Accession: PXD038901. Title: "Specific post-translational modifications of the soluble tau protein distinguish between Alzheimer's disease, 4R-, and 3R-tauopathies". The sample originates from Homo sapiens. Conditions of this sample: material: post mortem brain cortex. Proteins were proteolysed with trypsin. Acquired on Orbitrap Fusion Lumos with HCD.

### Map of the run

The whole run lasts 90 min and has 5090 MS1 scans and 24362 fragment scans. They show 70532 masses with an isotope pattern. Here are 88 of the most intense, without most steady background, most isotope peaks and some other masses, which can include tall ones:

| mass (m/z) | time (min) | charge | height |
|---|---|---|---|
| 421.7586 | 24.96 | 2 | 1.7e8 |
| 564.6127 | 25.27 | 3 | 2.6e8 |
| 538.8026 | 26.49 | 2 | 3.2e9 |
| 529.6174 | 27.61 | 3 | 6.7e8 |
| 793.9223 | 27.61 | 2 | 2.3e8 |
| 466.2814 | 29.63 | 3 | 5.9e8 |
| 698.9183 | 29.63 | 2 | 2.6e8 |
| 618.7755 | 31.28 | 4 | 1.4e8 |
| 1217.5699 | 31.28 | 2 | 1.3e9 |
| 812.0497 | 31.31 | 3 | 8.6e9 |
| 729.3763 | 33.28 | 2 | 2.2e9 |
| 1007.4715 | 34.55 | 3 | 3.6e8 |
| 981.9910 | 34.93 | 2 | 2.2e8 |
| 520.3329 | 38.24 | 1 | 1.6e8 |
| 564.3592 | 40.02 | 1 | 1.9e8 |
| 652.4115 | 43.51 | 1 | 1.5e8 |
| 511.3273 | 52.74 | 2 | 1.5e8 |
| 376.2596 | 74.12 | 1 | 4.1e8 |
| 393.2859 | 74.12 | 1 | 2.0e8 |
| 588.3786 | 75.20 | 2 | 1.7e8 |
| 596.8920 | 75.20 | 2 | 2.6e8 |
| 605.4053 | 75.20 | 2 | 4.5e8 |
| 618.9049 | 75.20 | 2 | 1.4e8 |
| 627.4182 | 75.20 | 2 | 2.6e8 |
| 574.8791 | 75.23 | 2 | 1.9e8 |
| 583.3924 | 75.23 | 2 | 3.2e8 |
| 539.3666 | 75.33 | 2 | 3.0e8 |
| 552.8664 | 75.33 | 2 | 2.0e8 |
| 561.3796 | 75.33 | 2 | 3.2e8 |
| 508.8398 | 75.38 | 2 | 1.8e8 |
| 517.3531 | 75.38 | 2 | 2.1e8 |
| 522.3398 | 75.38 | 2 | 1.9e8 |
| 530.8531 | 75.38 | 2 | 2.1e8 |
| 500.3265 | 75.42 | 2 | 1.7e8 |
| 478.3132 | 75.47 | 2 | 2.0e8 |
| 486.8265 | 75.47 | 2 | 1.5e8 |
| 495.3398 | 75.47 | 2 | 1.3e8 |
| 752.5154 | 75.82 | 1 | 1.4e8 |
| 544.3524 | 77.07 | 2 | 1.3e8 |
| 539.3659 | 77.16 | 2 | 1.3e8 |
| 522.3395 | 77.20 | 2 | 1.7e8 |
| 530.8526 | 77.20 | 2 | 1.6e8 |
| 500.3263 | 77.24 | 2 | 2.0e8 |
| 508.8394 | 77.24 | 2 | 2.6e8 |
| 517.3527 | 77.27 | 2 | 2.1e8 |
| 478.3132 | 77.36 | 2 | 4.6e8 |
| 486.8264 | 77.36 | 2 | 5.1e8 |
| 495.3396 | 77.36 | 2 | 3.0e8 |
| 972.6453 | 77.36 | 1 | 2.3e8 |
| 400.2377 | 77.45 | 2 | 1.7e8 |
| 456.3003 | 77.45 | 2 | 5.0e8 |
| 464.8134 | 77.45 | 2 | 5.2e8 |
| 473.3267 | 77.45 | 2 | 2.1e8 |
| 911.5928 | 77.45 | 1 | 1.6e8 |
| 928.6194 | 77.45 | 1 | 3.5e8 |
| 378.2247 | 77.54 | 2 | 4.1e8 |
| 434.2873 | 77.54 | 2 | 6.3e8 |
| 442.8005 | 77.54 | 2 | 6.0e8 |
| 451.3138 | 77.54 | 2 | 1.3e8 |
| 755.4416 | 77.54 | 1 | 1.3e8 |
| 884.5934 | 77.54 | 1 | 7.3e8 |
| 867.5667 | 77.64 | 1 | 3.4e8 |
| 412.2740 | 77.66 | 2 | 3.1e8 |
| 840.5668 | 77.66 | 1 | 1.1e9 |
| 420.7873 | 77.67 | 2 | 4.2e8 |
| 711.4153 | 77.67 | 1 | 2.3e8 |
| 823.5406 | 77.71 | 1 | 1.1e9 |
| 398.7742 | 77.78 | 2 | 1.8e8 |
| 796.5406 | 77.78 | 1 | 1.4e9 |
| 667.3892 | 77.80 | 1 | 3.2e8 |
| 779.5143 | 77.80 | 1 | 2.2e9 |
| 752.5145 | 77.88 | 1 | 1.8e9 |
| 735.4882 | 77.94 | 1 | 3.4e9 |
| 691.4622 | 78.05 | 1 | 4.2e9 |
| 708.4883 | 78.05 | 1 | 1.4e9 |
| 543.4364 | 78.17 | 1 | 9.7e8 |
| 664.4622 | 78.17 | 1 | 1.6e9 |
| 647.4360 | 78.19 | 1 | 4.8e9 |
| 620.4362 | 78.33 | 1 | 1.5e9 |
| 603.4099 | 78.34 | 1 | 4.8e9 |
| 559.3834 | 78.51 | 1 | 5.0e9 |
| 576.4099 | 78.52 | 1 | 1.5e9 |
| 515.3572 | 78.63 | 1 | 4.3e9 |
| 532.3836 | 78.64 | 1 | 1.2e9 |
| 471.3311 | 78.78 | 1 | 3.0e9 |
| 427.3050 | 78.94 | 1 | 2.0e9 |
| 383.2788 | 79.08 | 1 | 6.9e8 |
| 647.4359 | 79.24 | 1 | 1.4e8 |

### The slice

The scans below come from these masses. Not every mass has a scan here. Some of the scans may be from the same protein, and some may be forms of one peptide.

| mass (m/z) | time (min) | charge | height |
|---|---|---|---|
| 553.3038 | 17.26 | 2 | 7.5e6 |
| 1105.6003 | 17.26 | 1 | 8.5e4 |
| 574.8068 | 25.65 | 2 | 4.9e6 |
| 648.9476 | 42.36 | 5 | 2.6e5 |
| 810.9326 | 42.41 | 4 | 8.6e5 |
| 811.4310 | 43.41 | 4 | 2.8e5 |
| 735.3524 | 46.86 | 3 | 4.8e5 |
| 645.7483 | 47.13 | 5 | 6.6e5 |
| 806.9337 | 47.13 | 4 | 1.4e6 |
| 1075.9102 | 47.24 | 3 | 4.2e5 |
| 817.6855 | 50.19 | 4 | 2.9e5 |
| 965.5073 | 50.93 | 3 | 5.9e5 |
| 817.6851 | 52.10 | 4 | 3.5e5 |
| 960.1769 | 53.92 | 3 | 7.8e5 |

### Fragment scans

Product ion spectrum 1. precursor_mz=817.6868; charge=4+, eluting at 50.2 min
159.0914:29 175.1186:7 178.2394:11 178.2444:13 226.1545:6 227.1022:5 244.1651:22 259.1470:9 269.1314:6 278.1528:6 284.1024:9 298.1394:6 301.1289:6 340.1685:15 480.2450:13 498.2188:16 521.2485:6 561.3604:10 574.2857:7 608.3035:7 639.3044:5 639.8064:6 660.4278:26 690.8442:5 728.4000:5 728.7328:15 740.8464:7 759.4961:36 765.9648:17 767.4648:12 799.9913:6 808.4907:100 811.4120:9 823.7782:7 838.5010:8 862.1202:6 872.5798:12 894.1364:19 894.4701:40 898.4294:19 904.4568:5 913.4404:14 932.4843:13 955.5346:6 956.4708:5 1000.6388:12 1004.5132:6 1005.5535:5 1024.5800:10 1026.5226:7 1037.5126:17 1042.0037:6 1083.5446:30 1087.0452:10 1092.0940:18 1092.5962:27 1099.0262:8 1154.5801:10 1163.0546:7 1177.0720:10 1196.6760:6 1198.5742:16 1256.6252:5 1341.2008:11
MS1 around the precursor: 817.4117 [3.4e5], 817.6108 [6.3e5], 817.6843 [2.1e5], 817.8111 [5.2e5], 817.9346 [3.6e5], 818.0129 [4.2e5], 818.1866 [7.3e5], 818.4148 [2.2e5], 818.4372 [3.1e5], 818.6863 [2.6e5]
Call: no reliable match

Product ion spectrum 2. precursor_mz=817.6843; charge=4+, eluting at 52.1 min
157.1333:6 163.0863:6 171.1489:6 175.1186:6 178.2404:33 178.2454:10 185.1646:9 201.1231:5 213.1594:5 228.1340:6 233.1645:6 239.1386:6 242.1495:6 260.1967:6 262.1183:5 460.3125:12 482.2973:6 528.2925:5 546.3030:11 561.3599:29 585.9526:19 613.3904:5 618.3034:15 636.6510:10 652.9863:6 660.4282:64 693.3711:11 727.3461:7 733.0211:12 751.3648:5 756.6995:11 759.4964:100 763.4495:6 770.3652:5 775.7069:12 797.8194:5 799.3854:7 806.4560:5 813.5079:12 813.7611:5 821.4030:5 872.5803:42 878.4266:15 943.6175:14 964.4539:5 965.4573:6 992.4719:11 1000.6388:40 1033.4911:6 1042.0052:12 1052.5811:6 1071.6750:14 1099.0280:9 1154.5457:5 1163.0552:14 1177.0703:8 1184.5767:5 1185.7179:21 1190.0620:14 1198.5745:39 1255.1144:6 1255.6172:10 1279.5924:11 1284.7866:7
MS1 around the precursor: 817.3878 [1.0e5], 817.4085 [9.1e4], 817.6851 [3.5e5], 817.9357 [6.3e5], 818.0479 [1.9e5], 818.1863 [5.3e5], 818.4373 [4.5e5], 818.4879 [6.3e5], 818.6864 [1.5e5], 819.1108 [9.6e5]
Call: FNK(carb)LFLNEDDKPHNPMVNAGAIVVTSLIK 45%
Protein: Glutaminase kidney isoform, mitochondrial (GLS, O94925), if the peptide is right
What each peak is: int IV-CO at 185.1646, int VT at 201.1231, int IV at 213.1594, int LN at 228.1340, int GAI at 242.1495, y2 at 260.1967, b2 at 262.1183, y4 at 460.3125, b4-H2O at 528.2925, b4 at 546.3030, y5 at 561.3599, b14(3+) at 585.9526, b15(3+) at 618.3034, y6 at 660.4282, b5 at 693.3711, b18(3+) at 733.0211, b19(3+) at 756.6995, y7 at 759.4964, b20(3+) at 775.7069, b21(3+) at 799.3854, b6 at 806.4560, b13(2+) at 821.4030, y8 at 872.5803, b14(2+) at 878.4266, y9 at 943.6175, b16(2+) at 992.4719, y10 at 1000.6388, b17-NH3(2+) at 1033.4911, b17(2+) at 1042.0052, y20(2+) at 1052.5811, y11 at 1071.6750, b18(2+) at 1099.0280, b20-NH3(2+) at 1154.5457, b20(2+) at 1163.0552, y12 at 1185.7179, b21-NH3(2+) at 1190.0620, b21(2+) at 1198.5745, b22(2+) at 1255.1144, b22(2+) isotope at 1255.6172, b10 at 1279.5924, y13 at 1284.7866

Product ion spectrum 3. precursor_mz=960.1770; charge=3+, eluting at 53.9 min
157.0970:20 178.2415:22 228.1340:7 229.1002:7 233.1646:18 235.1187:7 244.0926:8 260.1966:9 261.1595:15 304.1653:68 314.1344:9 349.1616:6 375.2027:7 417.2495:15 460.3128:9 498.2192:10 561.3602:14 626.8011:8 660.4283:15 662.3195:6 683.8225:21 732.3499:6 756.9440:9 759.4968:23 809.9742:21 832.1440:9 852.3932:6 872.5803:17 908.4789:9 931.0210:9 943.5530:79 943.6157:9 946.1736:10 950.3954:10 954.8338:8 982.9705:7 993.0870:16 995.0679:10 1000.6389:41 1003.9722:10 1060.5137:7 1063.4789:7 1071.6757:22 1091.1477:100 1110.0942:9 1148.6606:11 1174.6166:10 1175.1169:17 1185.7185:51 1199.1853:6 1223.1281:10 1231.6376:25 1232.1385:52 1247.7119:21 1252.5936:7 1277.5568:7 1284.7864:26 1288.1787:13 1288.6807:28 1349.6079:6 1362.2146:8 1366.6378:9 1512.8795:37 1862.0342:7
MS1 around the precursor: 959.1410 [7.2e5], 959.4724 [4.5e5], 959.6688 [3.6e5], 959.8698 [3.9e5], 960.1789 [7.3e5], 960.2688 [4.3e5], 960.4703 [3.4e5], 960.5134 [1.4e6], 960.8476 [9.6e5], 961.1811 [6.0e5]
Call: (carb)-LFLNEDDKPHNPMVNAGAIVVTSLIK 80%
Protein: Glutaminase kidney isoform, mitochondrial (GLS, O94925), if the peptide is right
What each peak is: b1 at 157.0970, int LN at 228.1340, int PM at 229.1002, int FL-CO at 233.1646, int PH at 235.1187, int NE at 244.0926, y2 at 260.1966, int FL at 261.1595, b2 at 304.1653, int PHN at 349.1616, int FLN at 375.2027, b3 at 417.2495, y4 at 460.3128, y5 at 561.3602, b10(2+) at 626.8011, y6 at 660.4283, b11(2+) at 683.8225, b12(2+) at 732.3499, y15(2+) at 756.9440, y7 at 759.4968, y8 at 872.5803, y18(2+) at 931.0210, y9 at 943.6157, y19(2+) at 995.0679, y10 at 1000.6389, b18(2+) at 1003.9722, b19(2+) at 1060.5137, y11 at 1071.6757, y21(2+) at 1110.0942, y22(2+) at 1174.6166, y22(2+) isotope at 1175.1169, y12 at 1185.7185, y23-NH3(2+) at 1223.1281, y23(2+) at 1231.6376, y23(2+) isotope at 1232.1385, b10 at 1252.5936, y13 at 1284.7864, y24(2+) at 1288.1787, y24(2+) isotope at 1288.6807, b11-NH3 at 1349.6079, b11 at 1366.6378, y15 at 1512.8795

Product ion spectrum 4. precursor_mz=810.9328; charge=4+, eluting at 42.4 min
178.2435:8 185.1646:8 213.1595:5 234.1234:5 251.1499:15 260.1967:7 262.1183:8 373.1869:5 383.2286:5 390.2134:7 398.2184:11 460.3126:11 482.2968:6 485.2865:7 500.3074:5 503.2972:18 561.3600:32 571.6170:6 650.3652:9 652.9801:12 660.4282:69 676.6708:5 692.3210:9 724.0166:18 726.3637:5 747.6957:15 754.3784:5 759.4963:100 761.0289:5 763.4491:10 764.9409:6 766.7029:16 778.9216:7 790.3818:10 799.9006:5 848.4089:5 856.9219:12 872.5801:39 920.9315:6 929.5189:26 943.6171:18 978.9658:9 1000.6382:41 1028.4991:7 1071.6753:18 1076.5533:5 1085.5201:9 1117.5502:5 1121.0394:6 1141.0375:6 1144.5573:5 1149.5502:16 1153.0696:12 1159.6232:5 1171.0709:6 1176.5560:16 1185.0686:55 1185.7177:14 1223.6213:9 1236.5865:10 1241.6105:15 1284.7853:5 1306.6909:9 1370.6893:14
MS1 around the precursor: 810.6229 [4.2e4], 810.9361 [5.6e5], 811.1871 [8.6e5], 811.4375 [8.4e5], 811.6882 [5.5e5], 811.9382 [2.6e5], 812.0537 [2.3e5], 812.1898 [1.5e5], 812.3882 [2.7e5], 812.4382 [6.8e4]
Call: FNKLFLNEDDKPHNPM(ox)VNAGAIVVTSLIK 99%
Protein: Glutaminase kidney isoform, mitochondrial (GLS, O94925)
What each peak is: int IV-CO at 185.1646, int IV at 213.1595, a2 at 234.1234, y2 at 260.1967, b2 at 262.1183, b3-NH3 at 373.1869, b3 at 390.2134, y4 at 460.3126, b4-H2O at 485.2865, b4 at 503.2972, y5 at 561.3600, b14(3+) at 571.6170, b5 at 650.3652, b16(3+) at 652.9801, y6 at 660.4282, int PHNPM(ox)V at 692.3210, b18(3+) at 724.0166, b19(3+) at 747.6957, y7 at 759.4963, b6 at 763.4491, y15(2+) at 764.9409, b20(3+) at 766.7029, b21(3+) at 790.3818, b13(2+) at 799.9006, b14-NH3(2+) at 848.4089, b14(2+) at 856.9219, y8 at 872.5801, y9 at 943.6171, b16(2+) at 978.9658, y10 at 1000.6382, b17(2+) at 1028.4991, y11 at 1071.6753, b18(2+) at 1085.5201, b19(2+) at 1121.0394, b20-NH3(2+) at 1141.0375, b20(2+) at 1149.5502, b21-NH3(2+) at 1176.5560, b21(2+) at 1185.0686, y12 at 1185.7177, b10 at 1236.5865, b22(2+) at 1241.6105, y13 at 1284.7853

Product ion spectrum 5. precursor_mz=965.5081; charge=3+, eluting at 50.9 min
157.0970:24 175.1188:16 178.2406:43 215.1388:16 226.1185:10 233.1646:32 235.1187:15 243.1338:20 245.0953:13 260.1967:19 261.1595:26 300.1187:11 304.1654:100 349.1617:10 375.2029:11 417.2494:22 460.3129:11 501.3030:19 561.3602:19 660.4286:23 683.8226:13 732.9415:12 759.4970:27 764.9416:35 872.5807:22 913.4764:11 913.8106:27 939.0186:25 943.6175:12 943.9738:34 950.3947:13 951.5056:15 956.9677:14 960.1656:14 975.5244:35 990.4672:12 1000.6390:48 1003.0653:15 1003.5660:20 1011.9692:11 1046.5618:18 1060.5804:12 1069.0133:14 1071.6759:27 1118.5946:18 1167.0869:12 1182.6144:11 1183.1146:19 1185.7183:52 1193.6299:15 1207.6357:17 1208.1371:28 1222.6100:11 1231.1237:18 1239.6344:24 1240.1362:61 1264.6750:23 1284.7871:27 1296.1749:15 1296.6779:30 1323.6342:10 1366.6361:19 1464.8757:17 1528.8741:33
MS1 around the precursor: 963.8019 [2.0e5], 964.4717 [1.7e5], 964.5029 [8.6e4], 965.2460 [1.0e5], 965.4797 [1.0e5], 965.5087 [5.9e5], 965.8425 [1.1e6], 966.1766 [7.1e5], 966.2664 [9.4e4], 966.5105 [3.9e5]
Compared with scan 4, the neutral mass is about 346.20 Da lighter. Recurring here: scan 4's y7, y8, y9, y10, y11, y12, y13 and y15(2+). Shifted by that mass, divided by the ion's charge: that scan's b4 to 157.0970 (b1 here), b5 to 304.1654 (b2 here), b6 to 417.2494 (b3 here), b14(2+) to 683.8226 (b11(2+) here), b21(2+) to 1011.9692 (b18(2+) here).
Call: (carb)-LFLNEDDKPHNPM(ox)VNAGAIVVTSLIK 55% / (carb)-LFLNEDDKPHNP(ox)MVNAGAIVVTSLIK 35%
Protein: Glutaminase kidney isoform, mitochondrial (GLS, O94925)
What each peak is (best match): b1 at 157.0970, int FL-CO at 233.1646, int PH at 235.1187, int PM(ox) at 245.0953, y2 at 260.1967, int FL at 261.1595, b2 at 304.1654, int PHN at 349.1617, int FLN at 375.2029, b3 at 417.2494, y4 at 460.3129, y5 at 561.3602, y6 at 660.4286, b11(2+) at 683.8226, y15-CH4SO(2+) at 732.9415, y7 at 759.4970, y15(2+) at 764.9416, y8 at 872.5807, y25(3+) at 913.4764, y25(3+) isotope at 913.8106, y18(2+) at 939.0186, y9 at 943.6175, y10 at 1000.6390, y19(2+) at 1003.0653, y19(2+) isotope at 1003.5660, b18(2+) at 1011.9692, y20(2+) at 1060.5804, y11 at 1071.6759, y22(2+) at 1182.6144, y22(2+) isotope at 1183.1146, y12 at 1185.7183, y23-CH4SO(2+) at 1207.6357, y23-CH4SO(2+) isotope at 1208.1371, y23-NH3(2+) at 1231.1237, y23(2+) at 1239.6344, y23(2+) isotope at 1240.1362, y13 at 1284.7871, y24(2+) at 1296.1749, y24(2+) isotope at 1296.6779, b11 at 1366.6361, y15-CH4SO at 1464.8757, y15 at 1528.8741

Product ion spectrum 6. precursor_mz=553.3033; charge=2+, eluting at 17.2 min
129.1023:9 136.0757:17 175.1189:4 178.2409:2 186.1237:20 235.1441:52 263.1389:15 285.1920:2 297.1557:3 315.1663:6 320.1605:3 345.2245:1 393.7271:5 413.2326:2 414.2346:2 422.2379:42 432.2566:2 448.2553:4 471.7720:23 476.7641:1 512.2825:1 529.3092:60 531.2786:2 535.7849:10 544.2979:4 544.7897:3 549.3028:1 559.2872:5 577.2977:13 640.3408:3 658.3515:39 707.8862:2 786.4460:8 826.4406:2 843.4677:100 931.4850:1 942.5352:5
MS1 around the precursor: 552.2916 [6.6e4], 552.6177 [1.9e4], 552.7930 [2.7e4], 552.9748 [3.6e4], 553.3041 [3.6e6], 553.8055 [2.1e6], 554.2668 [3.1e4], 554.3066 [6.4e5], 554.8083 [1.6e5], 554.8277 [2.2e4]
Call: YVGKEPSGLR 99%
Protein: Glutaminase kidney isoform, mitochondrial (GLS, O94925)
What each peak is: imm(Y) at 136.0757, y1 at 175.1189, int GK at 186.1237, a2 at 235.1441, b2 at 263.1389, int VGK at 285.1920, int GKE-H2O at 297.1557, int GKE at 315.1663, b3 at 320.1605, y3 at 345.2245, y7(2+) at 393.7271, y8-H2O(2+) at 413.2326, int VGKE at 414.2346, y8(2+) at 422.2379, y4 at 432.2566, b4 at 448.2553, y9(2+) at 471.7720, y5-NH3 at 512.2825, y5 at 529.3092, p-H2O(2+) at 544.2979, p-NH3(2+) at 544.7897, a5 at 549.3028, b5-H2O at 559.2872, b5 at 577.2977, y6-H2O at 640.3408, y6 at 658.3515, y7 at 786.4460, y8-NH3 at 826.4406, y8 at 843.4677, b9 at 931.4850, y9 at 942.5352

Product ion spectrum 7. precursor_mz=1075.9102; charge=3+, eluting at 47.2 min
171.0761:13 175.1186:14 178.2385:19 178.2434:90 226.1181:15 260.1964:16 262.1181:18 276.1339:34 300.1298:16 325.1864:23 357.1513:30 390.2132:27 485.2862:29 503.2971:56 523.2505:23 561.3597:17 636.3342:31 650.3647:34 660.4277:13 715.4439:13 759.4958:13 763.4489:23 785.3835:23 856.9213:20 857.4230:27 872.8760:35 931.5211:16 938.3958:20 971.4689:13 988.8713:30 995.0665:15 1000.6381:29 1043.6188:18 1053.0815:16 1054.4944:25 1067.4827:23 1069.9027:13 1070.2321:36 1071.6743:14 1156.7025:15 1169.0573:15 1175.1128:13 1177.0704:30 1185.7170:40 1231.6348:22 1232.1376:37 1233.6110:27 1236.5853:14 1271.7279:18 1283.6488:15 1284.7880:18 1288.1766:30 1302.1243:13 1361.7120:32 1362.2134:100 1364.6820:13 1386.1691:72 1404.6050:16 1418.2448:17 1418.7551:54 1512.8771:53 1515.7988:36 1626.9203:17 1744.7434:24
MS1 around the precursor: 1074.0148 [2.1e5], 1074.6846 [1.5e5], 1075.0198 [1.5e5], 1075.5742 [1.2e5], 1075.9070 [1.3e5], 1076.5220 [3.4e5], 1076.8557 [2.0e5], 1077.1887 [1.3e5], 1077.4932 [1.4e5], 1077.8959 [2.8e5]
Call: FNKLFLNEDDKPHNPMVNAGAIVVTSLIK via the M+1 peak 99%
Protein: Glutaminase kidney isoform, mitochondrial (GLS, O94925)
What each peak is: y2 at 260.1964, b2 at 262.1181, b3 at 390.2132, b4-H2O at 485.2862, b4 at 503.2971, y5 at 561.3597, b5 at 650.3647, y6 at 660.4277, y7 at 759.4958, b6 at 763.4489, b14(2+) at 856.9213, b14(2+) isotope at 857.4230, y19(2+) at 995.0665, y10 at 1000.6381, p-NH3(3+) at 1069.9027, p-NH3(3+) isotope at 1070.2321, y11 at 1071.6743, b21(2+) at 1177.0704, y12 at 1185.7170, y23(2+) at 1231.6348, y23(2+) isotope at 1232.1376, b22(2+) at 1233.6110, b10 at 1236.5853, y13 at 1284.7880, y24(2+) at 1288.1766, y25(2+) at 1361.7120, y25(2+) isotope at 1362.2134, b11 at 1364.6820, y26(2+) at 1418.2448, y26(2+) isotope at 1418.7551, y15 at 1512.8771, y16 at 1626.9203

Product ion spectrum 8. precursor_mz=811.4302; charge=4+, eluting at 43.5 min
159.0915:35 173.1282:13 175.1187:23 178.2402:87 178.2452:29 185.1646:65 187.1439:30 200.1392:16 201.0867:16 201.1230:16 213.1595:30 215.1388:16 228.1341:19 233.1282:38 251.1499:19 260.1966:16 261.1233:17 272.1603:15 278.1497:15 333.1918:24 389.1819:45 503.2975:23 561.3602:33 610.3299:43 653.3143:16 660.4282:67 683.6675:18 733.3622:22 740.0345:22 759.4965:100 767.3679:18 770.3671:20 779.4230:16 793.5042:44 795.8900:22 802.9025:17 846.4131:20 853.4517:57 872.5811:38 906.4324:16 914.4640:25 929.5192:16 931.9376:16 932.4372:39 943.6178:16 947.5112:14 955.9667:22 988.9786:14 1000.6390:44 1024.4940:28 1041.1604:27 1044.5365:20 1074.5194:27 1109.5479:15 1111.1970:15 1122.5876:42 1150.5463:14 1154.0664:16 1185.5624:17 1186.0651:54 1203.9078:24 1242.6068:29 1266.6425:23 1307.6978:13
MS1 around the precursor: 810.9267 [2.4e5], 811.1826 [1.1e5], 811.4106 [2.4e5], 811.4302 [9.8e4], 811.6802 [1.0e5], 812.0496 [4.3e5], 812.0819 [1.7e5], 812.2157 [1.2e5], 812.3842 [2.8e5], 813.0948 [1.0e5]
Call: FNKLFLNEDDKPHN(deam)PM(ox)VNAGAIVVTSLIK via the M+1 peak 35% / FNKLFLN(deam)EDDKPHNPM(ox)VNAGAIVVTSLIK via the M+1 peak 25% / FNKLFLNEDDKPHNPM(ox)VN(deam)AGAIVVTSLIK via the M+1 peak 20% / FN(deam)KLFLNEDDKPHNPM(ox)VNAGAIVVTSLIK via the M+1 peak 5%
Protein: Glutaminase kidney isoform, mitochondrial (GLS, O94925)
What each peak is (best match): y3(2+) at 187.1439, y2 at 260.1966, b4 at 503.2975, y5 at 561.3602, b16(3+) at 653.3143, y6 at 660.4282, y7 at 759.4965, y8 at 872.5811, y9 at 943.6178, y10 at 1000.6390, b21(2+) at 1185.5624, b21(2+) isotope at 1186.0651

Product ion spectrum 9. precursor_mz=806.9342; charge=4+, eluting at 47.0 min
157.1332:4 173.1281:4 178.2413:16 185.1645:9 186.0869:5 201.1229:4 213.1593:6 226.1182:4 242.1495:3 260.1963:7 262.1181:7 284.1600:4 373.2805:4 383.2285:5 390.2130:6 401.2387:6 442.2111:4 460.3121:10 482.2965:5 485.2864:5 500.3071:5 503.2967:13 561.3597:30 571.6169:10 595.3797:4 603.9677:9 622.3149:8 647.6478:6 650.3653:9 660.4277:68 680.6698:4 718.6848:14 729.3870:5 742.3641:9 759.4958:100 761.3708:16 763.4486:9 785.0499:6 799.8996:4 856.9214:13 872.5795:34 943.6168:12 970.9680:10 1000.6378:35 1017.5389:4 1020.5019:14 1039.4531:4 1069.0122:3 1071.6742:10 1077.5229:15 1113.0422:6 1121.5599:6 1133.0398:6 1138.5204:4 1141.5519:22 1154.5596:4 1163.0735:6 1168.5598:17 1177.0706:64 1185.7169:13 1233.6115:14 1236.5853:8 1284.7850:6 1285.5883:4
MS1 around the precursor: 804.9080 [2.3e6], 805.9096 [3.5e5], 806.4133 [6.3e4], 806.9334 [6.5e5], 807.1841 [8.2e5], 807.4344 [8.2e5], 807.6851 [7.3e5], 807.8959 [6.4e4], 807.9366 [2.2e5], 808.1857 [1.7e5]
Compared with scan 4, this peptide measures about 15.99 Da lighter. Shared peaks include scan 4's y6, y7, y8, y9, y10, y11, y12 and y13. Moved by the same mass, divided by the ion's charge: scan 4's b16(2+) to 970.9680, b16(3+) to 647.6478, b17(2+) to 1020.5019, b18(2+) to 1077.5229, b18(3+) to 718.6848.
Call: FNKLFLNEDDKPHNPMVNAGAIVVTSLIK 99%
Protein: Glutaminase kidney isoform, mitochondrial (GLS, O94925)
What each peak is: int VT-CO at 173.1281, int IV-CO at 185.1645, int NA at 186.0869, int VT at 201.1229, int IV at 213.1593, int GAI at 242.1495, y2 at 260.1963, b2 at 262.1181, y3 at 373.2805, b3 at 390.2130, int VTSL at 401.2387, int NPMV at 442.2111, y4 at 460.3121, b4-H2O at 485.2864, b4 at 503.2967, y5 at 561.3597, b14(3+) at 571.6169, b15(3+) at 603.9677, b16(3+) at 647.6478, b5 at 650.3653, y6 at 660.4277, b17(3+) at 680.6698, b18(3+) at 718.6848, b19(3+) at 742.3641, y7 at 759.4958, b20(3+) at 761.3708, b6 at 763.4486, b21(3+) at 785.0499, b13(2+) at 799.8996, b14(2+) at 856.9214, y8 at 872.5795, y9 at 943.6168, b16(2+) at 970.9680, y10 at 1000.6378, b17(2+) at 1020.5019, b18-NH3(2+) at 1069.0122, y11 at 1071.6742, b18(2+) at 1077.5229, b19(2+) at 1113.0422, b9 at 1121.5599, b20-NH3(2+) at 1133.0398, b20(2+) at 1141.5519, b21-NH3(2+) at 1168.5598, b21(2+) at 1177.0706, y12 at 1185.7169, b22(2+) at 1233.6115, b10 at 1236.5853, y13 at 1284.7850

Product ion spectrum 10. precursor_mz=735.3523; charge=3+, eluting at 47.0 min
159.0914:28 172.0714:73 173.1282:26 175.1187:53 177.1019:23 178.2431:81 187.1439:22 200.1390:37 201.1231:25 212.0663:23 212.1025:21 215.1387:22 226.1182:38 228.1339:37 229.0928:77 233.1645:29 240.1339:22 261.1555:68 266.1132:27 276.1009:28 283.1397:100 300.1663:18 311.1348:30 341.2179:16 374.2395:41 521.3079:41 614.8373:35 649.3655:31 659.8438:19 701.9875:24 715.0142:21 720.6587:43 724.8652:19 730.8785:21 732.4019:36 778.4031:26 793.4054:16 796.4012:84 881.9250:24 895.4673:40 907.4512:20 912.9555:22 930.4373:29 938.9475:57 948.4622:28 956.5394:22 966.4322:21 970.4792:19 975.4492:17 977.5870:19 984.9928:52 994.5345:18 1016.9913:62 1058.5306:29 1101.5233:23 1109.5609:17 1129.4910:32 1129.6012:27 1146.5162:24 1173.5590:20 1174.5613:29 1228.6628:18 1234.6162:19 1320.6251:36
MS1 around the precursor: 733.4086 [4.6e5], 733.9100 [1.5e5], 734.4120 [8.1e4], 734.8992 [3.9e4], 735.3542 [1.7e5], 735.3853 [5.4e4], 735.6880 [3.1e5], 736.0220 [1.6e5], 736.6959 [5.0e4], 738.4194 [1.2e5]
Call: (carb)-QGVNNAEKFDYVM(ox)QFLNK 80%
Protein: Glutaminase kidney isoform, mitochondrial (GLS, O94925), if the peptide is right
What each peak is: b1 at 172.0714, int LN-CO at 200.1390, b2-NH3 at 212.0663, int LN at 228.1339, b2 at 229.0928, y2 at 261.1555, int M(ox)Q at 276.1009, a3 at 300.1663, b3-NH3 at 311.1348, y3 at 374.2395, y4 at 521.3079, y5 at 649.3655, y11(2+) at 724.8652, y6-CH4SO at 732.4019, y6 at 796.4012, y14(2+) at 881.9250, y7 at 895.4673, y15-NH3(2+) at 930.4373, y15(2+) at 938.9475, y17-CH4SO(2+) at 984.9928, y8-CH4SO at 994.5345, y17(2+) at 1016.9913, y8 at 1058.5306, y9-CH4SO at 1109.5609, b10-NH3 at 1129.4910, b10 at 1146.5162, y9 at 1173.5590, y9 isotope at 1174.5613, y10 at 1320.6251

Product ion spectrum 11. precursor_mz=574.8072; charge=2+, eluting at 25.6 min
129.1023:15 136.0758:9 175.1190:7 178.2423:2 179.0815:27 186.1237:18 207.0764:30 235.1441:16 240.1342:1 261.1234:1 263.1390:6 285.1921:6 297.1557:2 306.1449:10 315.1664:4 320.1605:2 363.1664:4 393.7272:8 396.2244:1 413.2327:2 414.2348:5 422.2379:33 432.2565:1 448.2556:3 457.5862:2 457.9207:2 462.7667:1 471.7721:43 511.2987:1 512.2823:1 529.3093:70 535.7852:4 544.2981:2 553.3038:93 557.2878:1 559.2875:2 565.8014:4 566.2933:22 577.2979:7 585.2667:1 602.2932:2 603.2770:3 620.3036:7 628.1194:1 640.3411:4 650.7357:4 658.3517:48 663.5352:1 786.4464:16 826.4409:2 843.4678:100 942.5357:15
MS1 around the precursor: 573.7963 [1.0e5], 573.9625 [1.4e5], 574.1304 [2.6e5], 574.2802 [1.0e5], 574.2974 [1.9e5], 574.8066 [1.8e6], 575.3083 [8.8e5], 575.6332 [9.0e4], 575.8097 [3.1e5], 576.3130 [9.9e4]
Against scan 6, the neutral mass is about 43.01 Da heavier. Shared peaks include that scan's y5, y6, y7, y7(2+), y8, y8(2+), y9 and y9(2+). Moved by the same mass: scan 6's b2 to 306.1449, b3 to 363.1664, b5 to 620.3036.
Call: (carb)-YVGKEPSGLR 85%
Protein: Glutaminase kidney isoform, mitochondrial (GLS, O94925)
What each peak is: imm(Y) at 136.0758, y1 at 175.1190, a1 at 179.0815, int GK at 186.1237, b1 at 207.0764, int VGK at 285.1921, int GKE-H2O at 297.1557, b2 at 306.1449, int GKE at 315.1664, b3 at 363.1664, y7(2+) at 393.7272, y8-H2O(2+) at 413.2327, int VGKE at 414.2348, y8(2+) at 422.2379, y4 at 432.2565, y9-H2O(2+) at 462.7667, y9(2+) at 471.7721, y5-H2O at 511.2987, y5-NH3 at 512.2823, y5 at 529.3093, p-H2O(2+) at 565.8014, p-NH3(2+) at 566.2933, b5-H2O at 602.2932, b5-NH3 at 603.2770, b5 at 620.3036, y6-H2O at 640.3411, y6 at 658.3517, y7 at 786.4464, y8-NH3 at 826.4409, y8 at 843.4678, y9 at 942.5357

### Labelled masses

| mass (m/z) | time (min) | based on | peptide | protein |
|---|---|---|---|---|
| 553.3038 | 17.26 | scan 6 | YVGKEPSGLR | GLS |
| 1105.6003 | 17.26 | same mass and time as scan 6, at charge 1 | YVGKEPSGLR | GLS |
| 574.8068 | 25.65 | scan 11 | (carb)-YVGKEPSGLR | GLS |
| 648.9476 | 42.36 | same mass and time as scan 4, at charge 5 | FNKLFLNEDDKPHNPM(ox)VNAGAIVVTSLIK | GLS |
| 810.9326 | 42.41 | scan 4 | FNKLFLNEDDKPHNPM(ox)VNAGAIVVTSLIK | GLS |
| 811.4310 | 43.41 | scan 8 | FNKLFLNEDDKPHN(deam)PM(ox)VNAGAIVVTSLIK via the M+1 peak (uncertain) | GLS |
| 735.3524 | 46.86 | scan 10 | (carb)-QGVNNAEKFDYVM(ox)QFLNK (uncertain) | GLS, if the peptide is right |
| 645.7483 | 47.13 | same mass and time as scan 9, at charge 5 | FNKLFLNEDDKPHNPMVNAGAIVVTSLIK | GLS |
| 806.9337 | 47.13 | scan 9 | FNKLFLNEDDKPHNPMVNAGAIVVTSLIK | GLS |
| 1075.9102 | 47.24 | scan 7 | FNKLFLNEDDKPHNPMVNAGAIVVTSLIK via the M+1 peak | GLS |
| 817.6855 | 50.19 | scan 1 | unknown | - |
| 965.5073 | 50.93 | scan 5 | (carb)-LFLNEDDKPHNPM(ox)VNAGAIVVTSLIK (site uncertain) | GLS |
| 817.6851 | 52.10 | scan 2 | FNK(carb)LFLNEDDKPHNPMVNAGAIVVTSLIK (only a guess) | GLS, if the peptide is right |
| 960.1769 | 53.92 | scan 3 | (carb)-LFLNEDDKPHNPMVNAGAIVVTSLIK (uncertain) | GLS, if the peptide is right |

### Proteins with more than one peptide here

- Scans 4, 5, 6, 7, 8, 9 and 11: 3 peptides of Glutaminase kidney isoform, mitochondrial (GLS, O94925). These scans cover residues 308-346 of its 669 residues. Scans 2, 3 and 10 may belong here too.